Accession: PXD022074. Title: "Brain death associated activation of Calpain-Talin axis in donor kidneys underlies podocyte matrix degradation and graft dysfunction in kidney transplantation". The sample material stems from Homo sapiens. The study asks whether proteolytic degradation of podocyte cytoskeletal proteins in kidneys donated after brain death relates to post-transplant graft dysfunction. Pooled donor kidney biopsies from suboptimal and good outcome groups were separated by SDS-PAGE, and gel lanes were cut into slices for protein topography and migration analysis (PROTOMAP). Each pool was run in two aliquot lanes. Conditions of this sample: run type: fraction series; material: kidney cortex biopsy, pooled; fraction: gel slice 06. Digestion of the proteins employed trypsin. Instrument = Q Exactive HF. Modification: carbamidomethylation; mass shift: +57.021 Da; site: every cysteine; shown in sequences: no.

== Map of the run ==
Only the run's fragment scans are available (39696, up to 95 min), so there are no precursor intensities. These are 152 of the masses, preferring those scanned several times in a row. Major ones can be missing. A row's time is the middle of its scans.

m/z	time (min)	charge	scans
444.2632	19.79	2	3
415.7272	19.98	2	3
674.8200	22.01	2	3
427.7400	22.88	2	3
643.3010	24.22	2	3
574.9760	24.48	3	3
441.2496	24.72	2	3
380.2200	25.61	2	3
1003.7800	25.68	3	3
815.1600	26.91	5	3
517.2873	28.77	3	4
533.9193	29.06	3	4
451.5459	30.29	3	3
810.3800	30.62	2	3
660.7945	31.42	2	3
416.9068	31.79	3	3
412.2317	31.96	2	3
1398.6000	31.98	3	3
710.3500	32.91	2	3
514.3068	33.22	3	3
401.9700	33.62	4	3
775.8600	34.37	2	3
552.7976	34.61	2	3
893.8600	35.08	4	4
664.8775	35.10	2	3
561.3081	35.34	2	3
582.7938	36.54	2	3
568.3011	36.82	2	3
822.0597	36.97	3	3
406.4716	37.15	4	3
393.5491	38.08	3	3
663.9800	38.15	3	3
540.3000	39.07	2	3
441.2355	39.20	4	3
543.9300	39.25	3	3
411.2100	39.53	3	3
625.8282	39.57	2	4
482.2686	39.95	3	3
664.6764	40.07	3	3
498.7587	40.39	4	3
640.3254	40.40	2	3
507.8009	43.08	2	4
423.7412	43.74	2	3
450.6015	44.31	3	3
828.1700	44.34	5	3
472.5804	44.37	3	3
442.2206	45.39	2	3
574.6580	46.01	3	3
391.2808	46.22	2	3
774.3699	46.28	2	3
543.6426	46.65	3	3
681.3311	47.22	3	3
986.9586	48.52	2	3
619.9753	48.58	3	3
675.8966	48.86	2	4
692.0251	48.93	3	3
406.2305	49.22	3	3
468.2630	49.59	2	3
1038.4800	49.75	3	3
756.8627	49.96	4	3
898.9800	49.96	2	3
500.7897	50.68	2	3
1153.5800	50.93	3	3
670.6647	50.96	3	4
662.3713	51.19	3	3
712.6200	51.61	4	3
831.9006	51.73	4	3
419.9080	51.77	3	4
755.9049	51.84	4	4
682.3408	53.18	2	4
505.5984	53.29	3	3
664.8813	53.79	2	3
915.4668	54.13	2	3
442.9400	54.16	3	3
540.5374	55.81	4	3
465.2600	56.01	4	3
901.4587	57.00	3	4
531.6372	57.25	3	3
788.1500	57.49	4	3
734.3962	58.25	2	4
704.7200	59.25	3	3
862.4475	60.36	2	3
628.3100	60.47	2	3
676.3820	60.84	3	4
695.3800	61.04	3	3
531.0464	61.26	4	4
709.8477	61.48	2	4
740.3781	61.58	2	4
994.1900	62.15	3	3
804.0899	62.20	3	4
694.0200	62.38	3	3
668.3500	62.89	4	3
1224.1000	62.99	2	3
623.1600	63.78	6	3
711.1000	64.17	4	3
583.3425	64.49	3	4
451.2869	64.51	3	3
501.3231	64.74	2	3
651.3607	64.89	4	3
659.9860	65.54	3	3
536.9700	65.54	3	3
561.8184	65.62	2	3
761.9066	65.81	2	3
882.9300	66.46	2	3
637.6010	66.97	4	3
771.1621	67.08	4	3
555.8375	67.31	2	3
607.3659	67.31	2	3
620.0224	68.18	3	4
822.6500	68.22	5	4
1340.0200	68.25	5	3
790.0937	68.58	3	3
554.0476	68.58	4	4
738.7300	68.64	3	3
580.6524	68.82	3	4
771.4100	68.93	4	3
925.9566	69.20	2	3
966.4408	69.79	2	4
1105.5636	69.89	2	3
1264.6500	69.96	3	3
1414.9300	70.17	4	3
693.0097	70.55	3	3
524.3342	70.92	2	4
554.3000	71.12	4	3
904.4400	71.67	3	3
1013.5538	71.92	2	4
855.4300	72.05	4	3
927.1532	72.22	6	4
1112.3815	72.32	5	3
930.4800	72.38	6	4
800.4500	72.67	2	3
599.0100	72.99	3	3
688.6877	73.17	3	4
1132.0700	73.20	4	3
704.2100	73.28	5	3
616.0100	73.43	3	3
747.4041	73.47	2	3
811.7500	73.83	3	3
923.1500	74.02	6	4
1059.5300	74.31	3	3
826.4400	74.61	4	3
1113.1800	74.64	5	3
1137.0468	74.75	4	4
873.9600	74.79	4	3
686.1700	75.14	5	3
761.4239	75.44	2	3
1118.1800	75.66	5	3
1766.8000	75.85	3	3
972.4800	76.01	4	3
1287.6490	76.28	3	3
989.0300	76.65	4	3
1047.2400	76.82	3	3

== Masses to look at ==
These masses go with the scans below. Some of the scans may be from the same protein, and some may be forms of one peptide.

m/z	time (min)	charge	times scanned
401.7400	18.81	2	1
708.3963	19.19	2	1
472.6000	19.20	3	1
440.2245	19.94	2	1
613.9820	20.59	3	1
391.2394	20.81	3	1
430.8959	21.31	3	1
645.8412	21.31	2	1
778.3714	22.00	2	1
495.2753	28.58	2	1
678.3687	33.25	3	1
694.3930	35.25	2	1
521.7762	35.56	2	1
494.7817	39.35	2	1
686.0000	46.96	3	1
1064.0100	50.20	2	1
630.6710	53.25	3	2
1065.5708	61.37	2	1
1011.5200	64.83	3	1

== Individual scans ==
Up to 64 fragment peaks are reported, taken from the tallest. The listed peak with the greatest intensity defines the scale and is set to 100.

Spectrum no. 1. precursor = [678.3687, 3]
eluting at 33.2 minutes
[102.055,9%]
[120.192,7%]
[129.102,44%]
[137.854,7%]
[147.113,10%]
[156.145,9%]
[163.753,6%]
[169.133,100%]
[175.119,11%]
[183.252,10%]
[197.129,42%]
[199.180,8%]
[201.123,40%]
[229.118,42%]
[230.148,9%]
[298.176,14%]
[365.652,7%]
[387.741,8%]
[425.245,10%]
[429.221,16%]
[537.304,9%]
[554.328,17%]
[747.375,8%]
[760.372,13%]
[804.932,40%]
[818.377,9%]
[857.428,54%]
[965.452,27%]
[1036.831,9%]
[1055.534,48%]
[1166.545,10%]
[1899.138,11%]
Candidate sequences:
- VEPVPVTKQPTPPSEAAASK: 90%
From: Kinectin (KTN1, Q86UP2)
Peaks accounted for:
[102.055,9%] imm. E
[120.192,7%] unassigned
[129.102,44%] y1-18
[137.854,7%] unassigned
[147.113,10%] y1
[156.145,9%] unassigned
[163.753,6%] unassigned
[169.133,100%] PV-28 internal
[175.119,11%] unassigned
[183.252,10%] unassigned
[197.129,42%] PV internal
[199.180,8%] unassigned
[201.123,40%] a2
[229.118,42%] b2
[230.148,9%] TK internal
[298.176,14%] a3
[365.652,7%] unassigned
[387.741,8%] unassigned
[425.245,10%] unassigned
[429.221,16%] y9(2+)
[537.304,9%] unassigned
[554.328,17%] PVTKQ internal
[747.375,8%] unassigned
[760.372,13%] unassigned
[804.932,40%] y16(2+)
[818.377,9%] unassigned
[857.428,54%] y9
[965.452,27%] unassigned
[1036.831,9%] unassigned
[1055.534,48%] y11
[1166.545,10%] unassigned
[1899.138,11%] unassigned

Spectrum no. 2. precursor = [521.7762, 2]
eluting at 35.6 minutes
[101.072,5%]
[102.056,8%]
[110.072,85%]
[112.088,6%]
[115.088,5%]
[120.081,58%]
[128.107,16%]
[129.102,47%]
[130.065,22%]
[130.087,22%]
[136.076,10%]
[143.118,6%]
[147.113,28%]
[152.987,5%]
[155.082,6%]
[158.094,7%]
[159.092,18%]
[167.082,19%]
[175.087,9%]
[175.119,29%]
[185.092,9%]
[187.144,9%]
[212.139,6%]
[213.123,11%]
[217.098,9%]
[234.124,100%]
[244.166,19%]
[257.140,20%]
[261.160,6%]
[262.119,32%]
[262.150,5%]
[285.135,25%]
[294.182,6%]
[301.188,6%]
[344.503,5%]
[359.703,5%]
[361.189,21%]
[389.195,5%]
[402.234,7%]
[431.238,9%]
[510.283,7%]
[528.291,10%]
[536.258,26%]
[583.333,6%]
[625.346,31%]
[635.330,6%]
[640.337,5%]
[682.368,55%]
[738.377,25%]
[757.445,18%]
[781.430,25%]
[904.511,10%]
Candidate sequences:
- NFVGPPHFK: 99%
From: Cytoplasmic FMR1-interacting protein 2 (CYFIP2, Q96F07)
Peaks accounted for:
[101.072,5%] unassigned
[102.056,8%] unassigned
[110.072,85%] imm. H
[112.088,6%] unassigned
[115.088,5%] unassigned
[120.081,58%] imm. F
[128.107,16%] unassigned
[129.102,47%] y1-18
[130.065,22%] unassigned
[130.087,22%] y1-17
[136.076,10%] unassigned
[143.118,6%] unassigned
[147.113,28%] y1
[152.987,5%] unassigned
[155.082,6%] GP internal
[158.094,7%] unassigned
[159.092,18%] unassigned
[167.082,19%] unassigned
[175.087,9%] unassigned
[175.119,29%] unassigned
[185.092,9%] unassigned
[187.144,9%] unassigned
[212.139,6%] unassigned
[213.123,11%] unassigned
[217.098,9%] unassigned
[234.124,100%] a2
[244.166,19%] unassigned
[257.140,20%] HF-28 internal
[261.160,6%] unassigned
[262.119,32%] b2
[262.150,5%] unassigned
[285.135,25%] HF internal
[294.182,6%] y2
[301.188,6%] unassigned
[344.503,5%] unassigned
[359.703,5%] unassigned
[361.189,21%] b3
[389.195,5%] GPPH internal
[402.234,7%] unassigned
[431.238,9%] y3
[510.283,7%] y4-18
[528.291,10%] y4
[536.258,26%] unassigned
[583.333,6%] unassigned
[625.346,31%] y5
[635.330,6%] unassigned
[640.337,5%] unassigned
[682.368,55%] y6
[738.377,25%] unassigned
[757.445,18%] unassigned
[781.430,25%] y7
[904.511,10%] unassigned

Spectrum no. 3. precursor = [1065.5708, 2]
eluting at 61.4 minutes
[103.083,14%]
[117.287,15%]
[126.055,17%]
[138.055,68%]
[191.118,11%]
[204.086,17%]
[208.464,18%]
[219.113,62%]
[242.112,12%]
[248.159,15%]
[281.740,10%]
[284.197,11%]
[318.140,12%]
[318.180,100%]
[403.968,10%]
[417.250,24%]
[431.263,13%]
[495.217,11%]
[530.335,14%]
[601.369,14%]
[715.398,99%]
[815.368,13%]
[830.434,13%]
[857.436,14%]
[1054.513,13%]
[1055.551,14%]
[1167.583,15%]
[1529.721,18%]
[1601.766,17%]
Candidate sequences:
- AFVVLASQFLSHDPEQLTK: 99%
From: Acyl-coenzyme A synthetase ACSM2A, mitochondrial (ACSM2A, Q08AH3)
Peaks accounted for:
[103.083,14%] unassigned
[117.287,15%] unassigned
[126.055,17%] unassigned
[138.055,68%] unassigned
[191.118,11%] a2
[204.086,17%] unassigned
[208.464,18%] unassigned
[219.113,62%] b2
[242.112,12%] unassigned
[248.159,15%] y2
[281.740,10%] unassigned
[284.197,11%] VLA internal
[318.140,12%] unassigned
[318.180,100%] b3
[403.968,10%] unassigned
[417.250,24%] b4
[431.263,13%] unassigned
[495.217,11%] unassigned
[530.335,14%] b5
[601.369,14%] b6
[715.398,99%] y6
[815.368,13%] unassigned
[830.434,13%] y7
[857.436,14%] y15(2+)
[1054.513,13%] y9
[1055.551,14%] unassigned
[1167.583,15%] y10
[1529.721,18%] unassigned
[1601.766,17%] unassigned

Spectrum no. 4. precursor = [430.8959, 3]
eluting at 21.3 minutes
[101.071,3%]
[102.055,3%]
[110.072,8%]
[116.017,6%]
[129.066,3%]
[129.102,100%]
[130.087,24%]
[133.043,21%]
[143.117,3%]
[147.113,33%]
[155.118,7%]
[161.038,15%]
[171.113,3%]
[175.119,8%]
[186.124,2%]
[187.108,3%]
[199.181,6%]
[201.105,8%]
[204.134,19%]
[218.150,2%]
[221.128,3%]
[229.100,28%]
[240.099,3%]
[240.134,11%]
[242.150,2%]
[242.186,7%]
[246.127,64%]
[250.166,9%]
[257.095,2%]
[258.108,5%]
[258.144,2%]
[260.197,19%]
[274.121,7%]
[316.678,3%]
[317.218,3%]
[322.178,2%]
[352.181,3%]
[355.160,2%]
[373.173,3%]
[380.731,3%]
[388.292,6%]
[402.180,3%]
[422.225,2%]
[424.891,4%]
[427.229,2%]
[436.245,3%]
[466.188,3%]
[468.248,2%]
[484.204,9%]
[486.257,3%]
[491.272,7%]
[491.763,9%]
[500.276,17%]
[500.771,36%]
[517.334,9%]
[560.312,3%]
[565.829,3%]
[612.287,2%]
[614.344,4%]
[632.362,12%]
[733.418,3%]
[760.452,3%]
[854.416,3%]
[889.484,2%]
Candidate sequences:
- CIQEKDEKLK: 99%
From: Kinectin (KTN1, Q86UP2)
Peaks accounted for:
[101.071,3%] imm. Q
[102.055,3%] imm. E
[110.072,8%] unassigned
[116.017,6%] unassigned
[129.066,3%] unassigned
[129.102,100%] y1-18
[130.087,24%] y1-17
[133.043,21%] a1
[143.117,3%] unassigned
[147.113,33%] y1
[155.118,7%] unassigned
[161.038,15%] unassigned
[171.113,3%] unassigned
[175.119,8%] unassigned
[186.124,2%] unassigned
[187.108,3%] unassigned
[199.181,6%] unassigned
[201.105,8%] unassigned
[204.134,19%] unassigned
[218.150,2%] unassigned
[221.128,3%] unassigned
[229.100,28%] unassigned
[240.099,3%] QE-18 internal
[240.134,11%] EK-18 internal
[242.150,2%] IQ internal
[242.186,7%] y2-18
[246.127,64%] a2
[250.166,9%] y4-18(2+)
[257.095,2%] unassigned
[258.108,5%] QE internal
[258.144,2%] EK internal
[260.197,19%] y2
[274.121,7%] b2
[316.678,3%] unassigned
[317.218,3%] unassigned
[322.178,2%] unassigned
[352.181,3%] unassigned
[355.160,2%] EKD-18 internal
[373.173,3%] EKD internal
[380.731,3%] y6(2+)
[388.292,6%] y3
[402.180,3%] b3
[422.225,2%] unassigned
[424.891,4%] prec-18(3+)
[427.229,2%] unassigned
[436.245,3%] y7-18(2+)
[466.188,3%] unassigned
[468.248,2%] unassigned
[484.204,9%] unassigned
[486.257,3%] DEKL internal
[491.272,7%] unassigned
[491.763,9%] unassigned
[500.276,17%] y8-18(2+)
[500.771,36%] y8-17(2+)
[517.334,9%] y4
[560.312,3%] unassigned
[565.829,3%] y9(2+)
[612.287,2%] unassigned
[614.344,4%] y5-18
[632.362,12%] y5
[733.418,3%] unassigned
[760.452,3%] y6
[854.416,3%] unassigned
[889.484,2%] unassigned

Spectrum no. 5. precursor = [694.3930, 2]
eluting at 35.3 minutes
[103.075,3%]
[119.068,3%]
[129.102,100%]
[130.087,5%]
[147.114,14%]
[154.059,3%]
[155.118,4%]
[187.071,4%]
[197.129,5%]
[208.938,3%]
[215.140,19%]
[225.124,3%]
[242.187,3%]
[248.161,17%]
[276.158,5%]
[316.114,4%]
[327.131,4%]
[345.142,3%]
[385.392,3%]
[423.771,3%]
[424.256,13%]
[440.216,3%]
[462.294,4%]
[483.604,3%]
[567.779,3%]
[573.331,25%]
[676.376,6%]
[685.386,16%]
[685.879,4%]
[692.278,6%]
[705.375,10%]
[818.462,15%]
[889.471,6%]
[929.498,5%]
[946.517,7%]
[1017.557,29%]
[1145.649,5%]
Candidate sequences:
- ELKAQLNETLTK: 99%
From: a variant or close relative of Kinectin (KTN1, Q86UP2)
Peaks accounted for:
[103.075,3%] unassigned
[119.068,3%] unassigned
[129.102,100%] y1-18
[130.087,5%] y1-17
[147.114,14%] y1
[154.059,3%] unassigned
[155.118,4%] unassigned
[187.071,4%] unassigned
[197.129,5%] unassigned
[208.938,3%] unassigned
[215.140,19%] a2
[225.124,3%] b2-18
[242.187,3%] LK internal
[248.161,17%] y2
[276.158,5%] unassigned
[316.114,4%] unassigned
[327.131,4%] NET-18 internal
[345.142,3%] NET internal
[385.392,3%] unassigned
[423.771,3%] unassigned
[424.256,13%] b4-18
[440.216,3%] unassigned
[462.294,4%] y4
[483.604,3%] unassigned
[567.779,3%] unassigned
[573.331,25%] y10(2+)
[676.376,6%] unassigned
[685.386,16%] prec-18(2+)
[685.879,4%] prec-17(2+)
[692.278,6%] unassigned
[705.375,10%] y6
[818.462,15%] y7
[889.471,6%] unassigned
[929.498,5%] y8-17
[946.517,7%] y8
[1017.557,29%] y9
[1145.649,5%] y10

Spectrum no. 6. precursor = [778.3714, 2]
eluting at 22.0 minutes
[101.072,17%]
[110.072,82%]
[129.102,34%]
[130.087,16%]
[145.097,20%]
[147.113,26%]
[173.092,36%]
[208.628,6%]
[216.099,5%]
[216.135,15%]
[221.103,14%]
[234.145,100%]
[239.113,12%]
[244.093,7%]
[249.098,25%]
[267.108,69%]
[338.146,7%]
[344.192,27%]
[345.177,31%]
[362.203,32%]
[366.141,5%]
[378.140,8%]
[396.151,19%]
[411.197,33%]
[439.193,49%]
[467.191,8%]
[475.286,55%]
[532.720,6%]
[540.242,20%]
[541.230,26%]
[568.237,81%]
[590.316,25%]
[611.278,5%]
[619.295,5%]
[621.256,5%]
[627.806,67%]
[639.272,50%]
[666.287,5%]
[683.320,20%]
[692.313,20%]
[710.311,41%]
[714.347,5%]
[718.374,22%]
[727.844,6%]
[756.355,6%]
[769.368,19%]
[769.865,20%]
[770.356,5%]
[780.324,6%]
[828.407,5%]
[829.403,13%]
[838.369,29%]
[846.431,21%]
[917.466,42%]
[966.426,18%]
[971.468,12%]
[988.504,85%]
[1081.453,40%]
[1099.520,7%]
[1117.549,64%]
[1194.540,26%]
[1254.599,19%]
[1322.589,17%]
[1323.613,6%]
Candidate sequences:
- TAEHEAAQQDLQSK: 99%
From: Kinectin (KTN1, Q86UP2)
Peaks accounted for:
[101.072,17%] imm. Q
[110.072,82%] imm. H
[129.102,34%] y1-18
[130.087,16%] y1-17
[145.097,20%] a2
[147.113,26%] y1
[173.092,36%] b2
[208.628,6%] unassigned
[216.099,5%] QS internal
[216.135,15%] y2-18
[221.103,14%] unassigned
[234.145,100%] y2
[239.113,12%] EH-28 internal
[244.093,7%] QD internal
[249.098,25%] EH-18 internal
[267.108,69%] EH internal
[338.146,7%] AEH internal
[344.192,27%] y3-18
[345.177,31%] y3-17
[362.203,32%] y3
[366.141,5%] unassigned
[378.140,8%] EHE-18 internal
[396.151,19%] EHE internal
[411.197,33%] a4
[439.193,49%] b4
[467.191,8%] AEHE internal
[475.286,55%] y4
[532.720,6%] b10-17(2+)
[540.242,20%] a5
[541.230,26%] b10(2+)
[568.237,81%] b5
[590.316,25%] y5
[611.278,5%] a6
[619.295,5%] y11-17(2+)
[621.256,5%] b6-18
[627.806,67%] y11(2+)
[639.272,50%] b6
[666.287,5%] unassigned
[683.320,20%] y12-18(2+)
[692.313,20%] unassigned
[710.311,41%] b7
[714.347,5%] unassigned
[718.374,22%] y6
[727.844,6%] y13(2+)
[756.355,6%] unassigned
[769.368,19%] prec-18(2+)
[769.865,20%] prec-18(2+) isotope
[770.356,5%] unassigned
[780.324,6%] unassigned
[828.407,5%] unassigned
[829.403,13%] y7-17
[838.369,29%] b8
[846.431,21%] y7
[917.466,42%] y8
[966.426,18%] b9
[971.468,12%] unassigned
[988.504,85%] y9
[1081.453,40%] b10
[1099.520,7%] unassigned
[1117.549,64%] y10
[1194.540,26%] b11
[1254.599,19%] y11
[1322.589,17%] b12
[1323.613,6%] unassigned

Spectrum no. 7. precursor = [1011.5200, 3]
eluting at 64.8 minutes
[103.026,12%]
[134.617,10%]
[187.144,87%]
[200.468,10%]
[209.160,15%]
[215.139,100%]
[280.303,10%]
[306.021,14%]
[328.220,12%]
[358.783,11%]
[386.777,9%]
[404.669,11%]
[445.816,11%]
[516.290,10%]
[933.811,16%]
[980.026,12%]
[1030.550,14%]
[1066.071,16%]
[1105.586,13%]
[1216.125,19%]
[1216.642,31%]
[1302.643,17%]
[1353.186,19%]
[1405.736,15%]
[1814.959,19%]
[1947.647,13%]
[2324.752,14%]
Candidate sequences:
- TLLTGDGGGEATGSPLAQGKDAYELEVLLR isolated at M+1: 40%
- other: 60%
From: Myosin phosphatase Rho-interacting protein (MPRIP, Q6WCQ1), if the peptide is right
Peaks accounted for:
[103.026,12%] unassigned
[134.617,10%] unassigned
[187.144,87%] a2
[200.468,10%] unassigned
[209.160,15%] unassigned
[215.139,100%] b2
[280.303,10%] unassigned
[306.021,14%] unassigned
[328.220,12%] b3
[358.783,11%] unassigned
[386.777,9%] unassigned
[404.669,11%] unassigned
[445.816,11%] unassigned
[516.290,10%] unassigned
[933.811,16%] unassigned
[980.026,12%] y18(2+)
[1030.550,14%] y19(2+)
[1066.071,16%] y20(2+)
[1105.586,13%] unassigned
[1216.125,19%] y24(2+)
[1216.642,31%] unassigned
[1302.643,17%] unassigned
[1353.186,19%] unassigned
[1405.736,15%] unassigned
[1814.959,19%] unassigned
[1947.647,13%] unassigned
[2324.752,14%] unassigned

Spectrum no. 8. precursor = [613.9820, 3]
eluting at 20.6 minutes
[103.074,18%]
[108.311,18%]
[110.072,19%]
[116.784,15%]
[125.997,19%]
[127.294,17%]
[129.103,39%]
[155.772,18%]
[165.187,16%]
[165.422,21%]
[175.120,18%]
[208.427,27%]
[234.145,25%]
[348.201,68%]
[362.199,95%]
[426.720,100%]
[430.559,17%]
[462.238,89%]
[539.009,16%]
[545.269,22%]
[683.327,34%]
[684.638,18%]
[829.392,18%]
Relative to scan 6, the neutral mass is about 284.20 Da heavier. The peaks in common include that scan's y2 and y3. Shifted by that mass, divided by the ion's charge: that scan's b10(2+) to 683.327 (b12(2+) here).
Candidate sequences:
- KRTAEHEAAQQDLQSK: 90%
From: Kinectin (KTN1, Q86UP2)
Peaks accounted for:
[103.074,18%] unassigned
[108.311,18%] unassigned
[110.072,19%] imm. H
[116.784,15%] unassigned
[125.997,19%] unassigned
[127.294,17%] unassigned
[129.103,39%] y1-18
[155.772,18%] unassigned
[165.187,16%] unassigned
[165.422,21%] unassigned
[175.120,18%] unassigned
[208.427,27%] unassigned
[234.145,25%] y2
[348.201,68%] unassigned
[362.199,95%] y3
[426.720,100%] b7(2+)
[430.559,17%] unassigned
[462.238,89%] b8(2+)
[539.009,16%] unassigned
[545.269,22%] unassigned
[683.327,34%] b12(2+)
[684.638,18%] unassigned
[829.392,18%] unassigned

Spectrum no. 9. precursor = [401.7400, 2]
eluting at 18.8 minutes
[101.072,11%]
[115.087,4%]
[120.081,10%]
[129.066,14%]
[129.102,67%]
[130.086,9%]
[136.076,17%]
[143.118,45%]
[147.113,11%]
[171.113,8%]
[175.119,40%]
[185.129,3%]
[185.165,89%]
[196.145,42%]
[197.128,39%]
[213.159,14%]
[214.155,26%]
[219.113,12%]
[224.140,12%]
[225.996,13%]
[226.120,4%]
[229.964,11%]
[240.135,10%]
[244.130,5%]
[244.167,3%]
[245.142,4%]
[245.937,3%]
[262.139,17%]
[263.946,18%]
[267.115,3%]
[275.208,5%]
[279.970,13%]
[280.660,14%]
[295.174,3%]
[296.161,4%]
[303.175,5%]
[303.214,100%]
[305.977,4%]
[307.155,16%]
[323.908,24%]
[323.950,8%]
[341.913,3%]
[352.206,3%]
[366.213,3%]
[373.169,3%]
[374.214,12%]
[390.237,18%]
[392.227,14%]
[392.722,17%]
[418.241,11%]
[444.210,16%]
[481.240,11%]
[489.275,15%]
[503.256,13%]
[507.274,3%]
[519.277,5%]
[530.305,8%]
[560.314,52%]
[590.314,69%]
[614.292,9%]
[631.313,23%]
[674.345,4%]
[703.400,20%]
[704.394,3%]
Candidate sequences:
- VIAEKDK: 90%
From: Kinectin (KTN1, Q86UP2) (or a close relative)
Peaks accounted for:
[101.072,11%] unassigned
[115.087,4%] unassigned
[120.081,10%] unassigned
[129.066,14%] unassigned
[129.102,67%] y1-18
[130.086,9%] y1-17
[136.076,17%] unassigned
[143.118,45%] unassigned
[147.113,11%] y1
[171.113,8%] unassigned
[175.119,40%] unassigned
[185.129,3%] unassigned
[185.165,89%] a2
[196.145,42%] unassigned
[197.128,39%] unassigned
[213.159,14%] b2
[214.155,26%] unassigned
[219.113,12%] unassigned
[224.140,12%] unassigned
[225.996,13%] unassigned
[226.120,4%] unassigned
[229.964,11%] unassigned
[240.135,10%] unassigned
[244.130,5%] y2-18
[244.167,3%] unassigned
[245.142,4%] unassigned
[245.937,3%] unassigned
[262.139,17%] y2
[263.946,18%] unassigned
[267.115,3%] unassigned
[275.208,5%] unassigned
[279.970,13%] unassigned
[280.660,14%] unassigned
[295.174,3%] unassigned
[296.161,4%] unassigned
[303.175,5%] unassigned
[303.214,100%] unassigned
[305.977,4%] unassigned
[307.155,16%] unassigned
[323.908,24%] unassigned
[323.950,8%] unassigned
[341.913,3%] unassigned
[352.206,3%] y6(2+)
[366.213,3%] unassigned
[373.169,3%] unassigned
[374.214,12%] unassigned
[390.237,18%] y3
[392.227,14%] unassigned
[392.722,17%] unassigned
[418.241,11%] unassigned
[444.210,16%] AEKD internal
[481.240,11%] unassigned
[489.275,15%] unassigned
[503.256,13%] unassigned
[507.274,3%] unassigned
[519.277,5%] y4
[530.305,8%] unassigned
[560.314,52%] unassigned
[590.314,69%] y5
[614.292,9%] unassigned
[631.313,23%] unassigned
[674.345,4%] unassigned
[703.400,20%] y6
[704.394,3%] unassigned

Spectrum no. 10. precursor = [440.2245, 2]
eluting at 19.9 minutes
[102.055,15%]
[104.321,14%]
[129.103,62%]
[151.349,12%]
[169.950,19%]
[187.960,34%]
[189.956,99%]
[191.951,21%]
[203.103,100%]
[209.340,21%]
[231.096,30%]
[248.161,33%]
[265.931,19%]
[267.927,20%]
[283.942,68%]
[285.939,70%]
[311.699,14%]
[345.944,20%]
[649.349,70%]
Candidate sequences:
- TENSSLTK: 45%
- other: 55%
From: Kinectin (KTN1, Q86UP2), if the peptide is right
Peaks accounted for:
[102.055,15%] imm. E
[104.321,14%] unassigned
[129.103,62%] y1-18
[151.349,12%] unassigned
[169.950,19%] unassigned
[187.960,34%] unassigned
[189.956,99%] unassigned
[191.951,21%] unassigned
[203.103,100%] a2
[209.340,21%] unassigned
[231.096,30%] b2
[248.161,33%] y2
[265.931,19%] unassigned
[267.927,20%] unassigned
[283.942,68%] unassigned
[285.939,70%] unassigned
[311.699,14%] unassigned
[345.944,20%] unassigned
[649.349,70%] y6

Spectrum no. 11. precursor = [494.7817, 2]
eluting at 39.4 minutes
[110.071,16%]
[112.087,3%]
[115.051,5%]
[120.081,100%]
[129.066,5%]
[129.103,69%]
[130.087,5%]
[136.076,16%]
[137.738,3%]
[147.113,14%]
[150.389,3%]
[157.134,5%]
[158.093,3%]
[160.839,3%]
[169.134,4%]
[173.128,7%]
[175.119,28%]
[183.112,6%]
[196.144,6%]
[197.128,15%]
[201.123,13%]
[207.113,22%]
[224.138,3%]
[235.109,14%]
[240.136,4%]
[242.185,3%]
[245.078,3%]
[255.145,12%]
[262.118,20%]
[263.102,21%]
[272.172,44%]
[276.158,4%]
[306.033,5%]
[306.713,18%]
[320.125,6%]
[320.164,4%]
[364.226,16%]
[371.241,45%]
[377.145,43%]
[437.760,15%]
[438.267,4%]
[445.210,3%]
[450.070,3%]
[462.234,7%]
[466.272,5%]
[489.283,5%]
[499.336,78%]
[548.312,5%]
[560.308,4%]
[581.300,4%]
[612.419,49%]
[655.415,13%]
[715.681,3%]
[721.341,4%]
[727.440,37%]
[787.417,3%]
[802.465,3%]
Candidate sequences:
- GGFDIKVPR: 99%
From: Cytoplasmic FMR1-interacting protein 2 (CYFIP2, Q96F07)
Peaks accounted for:
[110.071,16%] unassigned
[112.087,3%] imm. R-17
[115.051,5%] b2
[120.081,100%] imm. F
[129.066,5%] unassigned
[129.103,69%] unassigned
[130.087,5%] unassigned
[136.076,16%] unassigned
[137.738,3%] unassigned
[147.113,14%] unassigned
[150.389,3%] unassigned
[157.134,5%] unassigned
[158.093,3%] y1-17
[160.839,3%] unassigned
[169.134,4%] VP-28 internal
[173.128,7%] unassigned
[175.119,28%] y1
[183.112,6%] unassigned
[196.144,6%] unassigned
[197.128,15%] VP internal
[201.123,13%] unassigned
[207.113,22%] unassigned
[224.138,3%] unassigned
[235.109,14%] FD-28 internal
[240.136,4%] unassigned
[242.185,3%] IK internal
[245.078,3%] unassigned
[255.145,12%] y2-17
[262.118,20%] b3
[263.102,21%] FD internal
[272.172,44%] y2
[276.158,4%] unassigned
[306.033,5%] unassigned
[306.713,18%] y5(2+)
[320.125,6%] GFD internal
[320.164,4%] unassigned
[364.226,16%] y6(2+)
[371.241,45%] y3
[377.145,43%] b4
[437.760,15%] y7(2+)
[438.267,4%] unassigned
[445.210,3%] unassigned
[450.070,3%] unassigned
[462.234,7%] unassigned
[466.272,5%] y8(2+)
[489.283,5%] unassigned
[499.336,78%] y4
[548.312,5%] unassigned
[560.308,4%] unassigned
[581.300,4%] unassigned
[612.419,49%] y5
[655.415,13%] unassigned
[715.681,3%] unassigned
[721.341,4%] unassigned
[727.440,37%] y6
[787.417,3%] unassigned
[802.465,3%] unassigned

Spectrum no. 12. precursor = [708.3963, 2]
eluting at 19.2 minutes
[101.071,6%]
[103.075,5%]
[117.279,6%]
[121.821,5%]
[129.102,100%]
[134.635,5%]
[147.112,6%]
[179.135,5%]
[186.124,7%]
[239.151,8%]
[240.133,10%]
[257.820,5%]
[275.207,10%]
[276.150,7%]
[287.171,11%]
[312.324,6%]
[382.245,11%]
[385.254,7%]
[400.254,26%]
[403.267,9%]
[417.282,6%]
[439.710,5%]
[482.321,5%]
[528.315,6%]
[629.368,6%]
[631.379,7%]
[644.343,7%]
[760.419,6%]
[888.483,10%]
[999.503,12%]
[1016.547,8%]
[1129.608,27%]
Candidate sequences:
- TGKLQQEEVQKK: 99%
From: Kinectin (KTN1, Q86UP2)
Peaks accounted for:
[101.071,6%] imm. Q
[103.075,5%] unassigned
[117.279,6%] unassigned
[121.821,5%] unassigned
[129.102,100%] y1-18
[134.635,5%] unassigned
[147.112,6%] y1
[179.135,5%] unassigned
[186.124,7%] GK internal
[239.151,8%] unassigned
[240.133,10%] unassigned
[257.820,5%] unassigned
[275.207,10%] y2
[276.150,7%] unassigned
[287.171,11%] b3
[312.324,6%] unassigned
[382.245,11%] b4-18
[385.254,7%] y3-18
[400.254,26%] b4
[403.267,9%] y3
[417.282,6%] unassigned
[439.710,5%] unassigned
[482.321,5%] unassigned
[528.315,6%] b5
[629.368,6%] y10(2+)
[631.379,7%] y5
[644.343,7%] unassigned
[760.419,6%] y6
[888.483,10%] y7
[999.503,12%] y8-17
[1016.547,8%] y8
[1129.608,27%] y9

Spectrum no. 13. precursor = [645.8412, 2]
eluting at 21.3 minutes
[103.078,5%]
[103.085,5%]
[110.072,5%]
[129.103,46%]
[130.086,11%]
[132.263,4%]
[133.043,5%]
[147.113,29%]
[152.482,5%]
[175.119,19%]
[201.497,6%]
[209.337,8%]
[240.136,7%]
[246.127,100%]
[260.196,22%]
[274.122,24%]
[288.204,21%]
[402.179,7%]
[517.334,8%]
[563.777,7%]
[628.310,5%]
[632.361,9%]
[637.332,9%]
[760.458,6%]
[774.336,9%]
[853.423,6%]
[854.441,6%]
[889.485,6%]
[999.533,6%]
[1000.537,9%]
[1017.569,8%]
The same neutral mass as scan 4, at another charge and at about the same time. Shared peaks include scan 4's b2, b3, y1, y2, y4, y5 and y6.
Candidate sequences:
- CIQEKDEKLK: 99%
From: Kinectin (KTN1, Q86UP2)
Peaks accounted for:
[103.078,5%] unassigned
[103.085,5%] unassigned
[110.072,5%] unassigned
[129.103,46%] y1-18
[130.086,11%] y1-17
[132.263,4%] unassigned
[133.043,5%] a1
[147.113,29%] y1
[152.482,5%] unassigned
[175.119,19%] unassigned
[201.497,6%] unassigned
[209.337,8%] unassigned
[240.136,7%] unassigned
[246.127,100%] a2
[260.196,22%] y2
[274.122,24%] b2
[288.204,21%] unassigned
[402.179,7%] b3
[517.334,8%] y4
[563.777,7%] b9-18(2+)
[628.310,5%] unassigned
[632.361,9%] y5
[637.332,9%] prec-17(2+)
[760.458,6%] y6
[774.336,9%] b6
[853.423,6%] unassigned
[854.441,6%] unassigned
[889.485,6%] y7
[999.533,6%] y8-18
[1000.537,9%] y8-17
[1017.569,8%] y8

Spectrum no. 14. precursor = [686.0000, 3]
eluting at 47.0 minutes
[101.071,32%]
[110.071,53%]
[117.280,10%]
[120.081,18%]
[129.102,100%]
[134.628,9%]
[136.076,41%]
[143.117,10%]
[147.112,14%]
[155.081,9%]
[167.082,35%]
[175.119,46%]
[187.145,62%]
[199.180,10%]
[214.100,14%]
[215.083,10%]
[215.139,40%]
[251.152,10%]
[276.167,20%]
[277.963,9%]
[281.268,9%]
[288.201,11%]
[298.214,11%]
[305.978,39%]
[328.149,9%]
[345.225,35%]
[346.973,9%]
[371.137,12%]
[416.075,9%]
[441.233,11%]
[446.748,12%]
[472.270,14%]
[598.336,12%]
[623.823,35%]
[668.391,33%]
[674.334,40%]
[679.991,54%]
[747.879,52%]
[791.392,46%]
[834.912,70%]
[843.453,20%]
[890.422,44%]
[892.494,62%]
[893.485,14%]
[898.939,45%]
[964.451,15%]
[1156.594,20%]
Candidate sequences:
- QMQSSFTSSEQELERLR: 99%
From: Kinectin (KTN1, Q86UP2)
Peaks accounted for:
[101.071,32%] a1
[110.071,53%] unassigned
[117.280,10%] unassigned
[120.081,18%] imm. F
[129.102,100%] unassigned
[134.628,9%] unassigned
[136.076,41%] unassigned
[143.117,10%] unassigned
[147.112,14%] unassigned
[155.081,9%] unassigned
[167.082,35%] unassigned
[175.119,46%] y1
[187.145,62%] unassigned
[199.180,10%] unassigned
[214.100,14%] unassigned
[215.083,10%] unassigned
[215.139,40%] unassigned
[251.152,10%] unassigned
[276.167,20%] unassigned
[277.963,9%] unassigned
[281.268,9%] unassigned
[288.201,11%] y2
[298.214,11%] unassigned
[305.978,39%] unassigned
[328.149,9%] unassigned
[345.225,35%] unassigned
[346.973,9%] unassigned
[371.137,12%] b3-17
[416.075,9%] unassigned
[441.233,11%] unassigned
[446.748,12%] unassigned
[472.270,14%] y7(2+)
[598.336,12%] unassigned
[623.823,35%] y10(2+)
[668.391,33%] unassigned
[674.334,40%] y11(2+)
[679.991,54%] prec-18(3+)
[747.879,52%] y12(2+)
[791.392,46%] y13(2+)
[834.912,70%] y14(2+)
[843.453,20%] unassigned
[890.422,44%] y15-17(2+)
[892.494,62%] unassigned
[893.485,14%] unassigned
[898.939,45%] y15(2+)
[964.451,15%] y16(2+)
[1156.594,20%] unassigned

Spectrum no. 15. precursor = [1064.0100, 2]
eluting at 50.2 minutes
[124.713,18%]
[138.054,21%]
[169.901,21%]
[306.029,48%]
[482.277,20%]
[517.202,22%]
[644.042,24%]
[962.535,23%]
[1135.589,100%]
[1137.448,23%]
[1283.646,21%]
Candidate sequences:
- [Gln->pyro-Glu]-QQNYQQASSFPPHEELLK: 60%
- other: 40%
From: Kinectin (KTN1, Q86UP2), if the peptide is right
Peaks accounted for:
[124.713,18%] unassigned
[138.054,21%] unassigned
[169.901,21%] unassigned
[306.029,48%] unassigned
[482.277,20%] unassigned
[517.202,22%] b4
[644.042,24%] unassigned
[962.535,23%] y8
[1135.589,100%] unassigned
[1137.448,23%] unassigned
[1283.646,21%] y11

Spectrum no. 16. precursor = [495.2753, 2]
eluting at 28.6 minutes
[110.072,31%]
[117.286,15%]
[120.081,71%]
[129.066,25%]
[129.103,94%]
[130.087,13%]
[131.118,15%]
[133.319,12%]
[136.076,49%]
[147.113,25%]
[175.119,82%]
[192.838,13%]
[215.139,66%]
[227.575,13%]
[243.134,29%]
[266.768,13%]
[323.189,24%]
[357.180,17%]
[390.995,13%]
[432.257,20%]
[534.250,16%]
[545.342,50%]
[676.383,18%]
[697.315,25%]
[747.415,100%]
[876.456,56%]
Candidate sequences:
- LEAMLKER: 99%
From: Kinectin (KTN1, Q86UP2)
Peaks accounted for:
[110.072,31%] unassigned
[117.286,15%] unassigned
[120.081,71%] unassigned
[129.066,25%] unassigned
[129.103,94%] unassigned
[130.087,13%] unassigned
[131.118,15%] unassigned
[133.319,12%] unassigned
[136.076,49%] unassigned
[147.113,25%] unassigned
[175.119,82%] y1
[192.838,13%] unassigned
[215.139,66%] a2
[227.575,13%] unassigned
[243.134,29%] b2
[266.768,13%] unassigned
[323.189,24%] unassigned
[357.180,17%] unassigned
[390.995,13%] unassigned
[432.257,20%] y3
[534.250,16%] unassigned
[545.342,50%] y4
[676.383,18%] y5
[697.315,25%] unassigned
[747.415,100%] y6
[876.456,56%] y7

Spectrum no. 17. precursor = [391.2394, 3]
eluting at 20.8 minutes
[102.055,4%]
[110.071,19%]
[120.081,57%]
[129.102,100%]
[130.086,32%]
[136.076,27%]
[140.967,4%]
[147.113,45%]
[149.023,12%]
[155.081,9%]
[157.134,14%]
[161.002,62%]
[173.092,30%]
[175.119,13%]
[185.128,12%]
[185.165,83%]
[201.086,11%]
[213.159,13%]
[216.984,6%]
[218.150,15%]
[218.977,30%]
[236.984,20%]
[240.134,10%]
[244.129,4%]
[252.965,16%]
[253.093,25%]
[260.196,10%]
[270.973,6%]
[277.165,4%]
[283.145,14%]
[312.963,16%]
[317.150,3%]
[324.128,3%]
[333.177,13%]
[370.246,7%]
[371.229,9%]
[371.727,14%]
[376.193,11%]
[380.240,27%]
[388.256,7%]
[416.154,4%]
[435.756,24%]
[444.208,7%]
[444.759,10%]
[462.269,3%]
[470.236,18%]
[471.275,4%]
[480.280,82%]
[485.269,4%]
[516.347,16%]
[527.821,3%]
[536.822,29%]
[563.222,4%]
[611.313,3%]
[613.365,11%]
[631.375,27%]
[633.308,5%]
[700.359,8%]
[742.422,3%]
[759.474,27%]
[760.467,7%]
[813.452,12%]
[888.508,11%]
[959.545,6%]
Against scan 9, the neutral mass is about 369.23 Da heavier. Shared peaks include that scan's b2 and y1. Shifted by that mass, divided by the ion's charge: scan 9's y2 to 631.375 (y5 here), y3 to 759.474 (y6 here), y4 to 888.508 (y7 here), y5 to 959.545 (y8 here), y6(2+) to 536.822 (y9(2+) here).
Candidate sequences:
- VIAEKDKQIK: 99%
From: Kinectin (KTN1, Q86UP2)
Peaks accounted for:
[102.055,4%] imm. E
[110.071,19%] unassigned
[120.081,57%] unassigned
[129.102,100%] y1-18
[130.086,32%] y1-17
[136.076,27%] unassigned
[140.967,4%] unassigned
[147.113,45%] y1
[149.023,12%] unassigned
[155.081,9%] unassigned
[157.134,14%] IA-28 internal
[161.002,62%] unassigned
[173.092,30%] AE-28 internal
[175.119,13%] unassigned
[185.128,12%] IA internal
[185.165,83%] a2
[201.086,11%] AE internal
[213.159,13%] b2
[216.984,6%] unassigned
[218.150,15%] unassigned
[218.977,30%] unassigned
[236.984,20%] unassigned
[240.134,10%] unassigned
[244.129,4%] KD internal
[252.965,16%] unassigned
[253.093,25%] unassigned
[260.196,10%] y2
[270.973,6%] unassigned
[277.165,4%] unassigned
[283.145,14%] unassigned
[312.963,16%] unassigned
[317.150,3%] unassigned
[324.128,3%] unassigned
[333.177,13%] unassigned
[370.246,7%] y3-18
[371.229,9%] y3-17
[371.727,14%] y6-17(2+)
[376.193,11%] unassigned
[380.240,27%] y6(2+)
[388.256,7%] y3
[416.154,4%] unassigned
[435.756,24%] y7-18(2+)
[444.208,7%] AEKD internal
[444.759,10%] y7(2+)
[462.269,3%] unassigned
[470.236,18%] unassigned
[471.275,4%] y8-18(2+)
[480.280,82%] y8(2+)
[485.269,4%] DKQI internal
[516.347,16%] y4
[527.821,3%] y9-18(2+)
[536.822,29%] y9(2+)
[563.222,4%] unassigned
[611.313,3%] unassigned
[613.365,11%] y5-18
[631.375,27%] y5
[633.308,5%] unassigned
[700.359,8%] unassigned
[742.422,3%] unassigned
[759.474,27%] y6
[760.467,7%] unassigned
[813.452,12%] unassigned
[888.508,11%] y7
[959.545,6%] y8

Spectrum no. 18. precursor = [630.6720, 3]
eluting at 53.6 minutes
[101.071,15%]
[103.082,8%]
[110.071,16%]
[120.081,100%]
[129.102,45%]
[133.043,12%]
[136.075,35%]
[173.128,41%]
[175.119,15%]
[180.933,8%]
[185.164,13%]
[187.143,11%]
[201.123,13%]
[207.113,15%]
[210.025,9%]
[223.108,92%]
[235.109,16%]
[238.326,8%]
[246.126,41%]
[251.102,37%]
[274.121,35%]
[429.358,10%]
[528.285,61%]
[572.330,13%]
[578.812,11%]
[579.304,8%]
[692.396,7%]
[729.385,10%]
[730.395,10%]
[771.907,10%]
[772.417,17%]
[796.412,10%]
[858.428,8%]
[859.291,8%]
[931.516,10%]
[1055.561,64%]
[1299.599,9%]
Candidate sequences:
- FSLCILTPEKEHFIR: 90%
From: Myosin phosphatase Rho-interacting protein (MPRIP, Q6WCQ1)
Peaks accounted for:
[101.071,15%] unassigned
[103.082,8%] unassigned
[110.071,16%] imm. H
[120.081,100%] imm. F
[129.102,45%] unassigned
[133.043,12%] imm. C(cam)
[136.075,35%] unassigned
[173.128,41%] unassigned
[175.119,15%] y1
[180.933,8%] unassigned
[185.164,13%] unassigned
[187.143,11%] unassigned
[201.123,13%] unassigned
[207.113,15%] a2
[210.025,9%] unassigned
[223.108,92%] unassigned
[235.109,16%] b2
[238.326,8%] unassigned
[246.126,41%] unassigned
[251.102,37%] unassigned
[274.121,35%] unassigned
[429.358,10%] unassigned
[528.285,61%] y8(2+)
[572.330,13%] y4
[578.812,11%] y9(2+)
[579.304,8%] unassigned
[692.396,7%] unassigned
[729.385,10%] unassigned
[730.395,10%] unassigned
[771.907,10%] y12(2+)
[772.417,17%] unassigned
[796.412,10%] unassigned
[858.428,8%] unassigned
[859.291,8%] unassigned
[931.516,10%] unassigned
[1055.561,64%] y8
[1299.599,9%] unassigned

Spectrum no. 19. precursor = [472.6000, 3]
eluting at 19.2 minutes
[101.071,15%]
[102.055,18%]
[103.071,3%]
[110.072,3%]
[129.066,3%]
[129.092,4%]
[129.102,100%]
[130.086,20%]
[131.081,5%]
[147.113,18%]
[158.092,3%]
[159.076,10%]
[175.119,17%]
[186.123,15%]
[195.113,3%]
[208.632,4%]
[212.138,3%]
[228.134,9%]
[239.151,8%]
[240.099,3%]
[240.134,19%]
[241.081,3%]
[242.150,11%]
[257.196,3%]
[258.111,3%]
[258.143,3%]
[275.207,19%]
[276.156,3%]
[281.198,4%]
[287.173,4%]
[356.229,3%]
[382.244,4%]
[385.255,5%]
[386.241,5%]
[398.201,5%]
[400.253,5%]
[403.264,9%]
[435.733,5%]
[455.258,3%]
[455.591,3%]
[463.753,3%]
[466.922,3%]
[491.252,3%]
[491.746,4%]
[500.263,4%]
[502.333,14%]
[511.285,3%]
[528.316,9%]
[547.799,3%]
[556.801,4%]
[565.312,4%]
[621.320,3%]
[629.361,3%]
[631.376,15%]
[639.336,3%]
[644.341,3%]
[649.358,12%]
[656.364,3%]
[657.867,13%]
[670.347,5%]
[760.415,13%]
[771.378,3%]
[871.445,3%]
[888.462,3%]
The same neutral mass as scan 12, at another charge and at about the same time. The peaks in common include that scan's b4, b5, y1, y2, y3, y5, y6 and y10(2+).
Candidate sequences:
- TGKLQQEEVQKK: 99%
From: Kinectin (KTN1, Q86UP2)
Peaks accounted for:
[101.071,15%] imm. Q
[102.055,18%] imm. E
[103.071,3%] unassigned
[110.072,3%] unassigned
[129.066,3%] unassigned
[129.092,4%] unassigned
[129.102,100%] y1-18
[130.086,20%] y1-17
[131.081,5%] a2
[147.113,18%] y1
[158.092,3%] unassigned
[159.076,10%] b2
[175.119,17%] unassigned
[186.123,15%] GK internal
[195.113,3%] unassigned
[208.632,4%] unassigned
[212.138,3%] unassigned
[228.134,9%] VQ internal
[239.151,8%] unassigned
[240.099,3%] unassigned
[240.134,19%] unassigned
[241.081,3%] unassigned
[242.150,11%] LQ internal
[257.196,3%] y2-18
[258.111,3%] unassigned
[258.143,3%] unassigned
[275.207,19%] y2
[276.156,3%] unassigned
[281.198,4%] unassigned
[287.173,4%] b3
[356.229,3%] VQK internal
[382.244,4%] b4-18
[385.255,5%] y3-18
[386.241,5%] y3-17
[398.201,5%] unassigned
[400.253,5%] b4
[403.264,9%] y3
[435.733,5%] y7-18(2+)
[455.258,3%] unassigned
[455.591,3%] unassigned
[463.753,3%] unassigned
[466.922,3%] prec-17(3+)
[491.252,3%] unassigned
[491.746,4%] unassigned
[500.263,4%] y8-17(2+)
[502.333,14%] y4
[511.285,3%] b5-17
[528.316,9%] b5
[547.799,3%] unassigned
[556.801,4%] y9-17(2+)
[565.312,4%] y9(2+)
[621.320,3%] unassigned
[629.361,3%] y10(2+)
[631.376,15%] y5
[639.336,3%] b6-17
[644.341,3%] unassigned
[649.358,12%] y11-17(2+)
[656.364,3%] b6
[657.867,13%] y11(2+)
[670.347,5%] unassigned
[760.415,13%] y6
[771.378,3%] unassigned
[871.445,3%] y7-17
[888.462,3%] y7

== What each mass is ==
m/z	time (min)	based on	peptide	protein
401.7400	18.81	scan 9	VIAEKDK	KTN1 (or a close relative)
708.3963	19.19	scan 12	TGKLQQEEVQKK	KTN1
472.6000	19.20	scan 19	TGKLQQEEVQKK	KTN1
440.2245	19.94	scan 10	TENSSLTK (only a guess)	KTN1, if the peptide is right
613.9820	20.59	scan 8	KRTAEHEAAQQDLQSK	KTN1
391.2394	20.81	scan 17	VIAEKDKQIK	KTN1
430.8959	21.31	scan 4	CIQEKDEKLK	KTN1
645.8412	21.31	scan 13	CIQEKDEKLK	KTN1
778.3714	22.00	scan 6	TAEHEAAQQDLQSK	KTN1
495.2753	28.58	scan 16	LEAMLKER	KTN1
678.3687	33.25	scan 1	VEPVPVTKQPTPPSEAAASK	KTN1
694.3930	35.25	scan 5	ELKAQLNETLTK	a variant or close relative of KTN1
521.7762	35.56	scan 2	NFVGPPHFK	CYFIP2
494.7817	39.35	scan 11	GGFDIKVPR	CYFIP2
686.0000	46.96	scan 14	QMQSSFTSSEQELERLR	KTN1
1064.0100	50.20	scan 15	[Gln->pyro-Glu]-QQNYQQASSFPPHEELLK (uncertain)	KTN1, if the peptide is right
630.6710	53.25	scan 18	FSLCILTPEKEHFIR	MPRIP
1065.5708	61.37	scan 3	AFVVLASQFLSHDPEQLTK	ACSM2A
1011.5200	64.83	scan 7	TLLTGDGGGEATGSPLAQGKDAYELEVLLR isolated at M+1 (only a guess)	MPRIP, if the peptide is right

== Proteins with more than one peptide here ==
- Scans 1, 4, 5, 6, 8, 9, 12, 13, 14, 16, 17 and 19: 10 peptides of Kinectin (KTN1, Q86UP2) or of its close relatives. Scans 10 and 15 may belong here too.
- Scans 2 and 11: 2 peptides of Cytoplasmic FMR1-interacting protein 2 (CYFIP2, Q96F07). These scans cover residues 540-548 and 931-939 of its 1278 residues.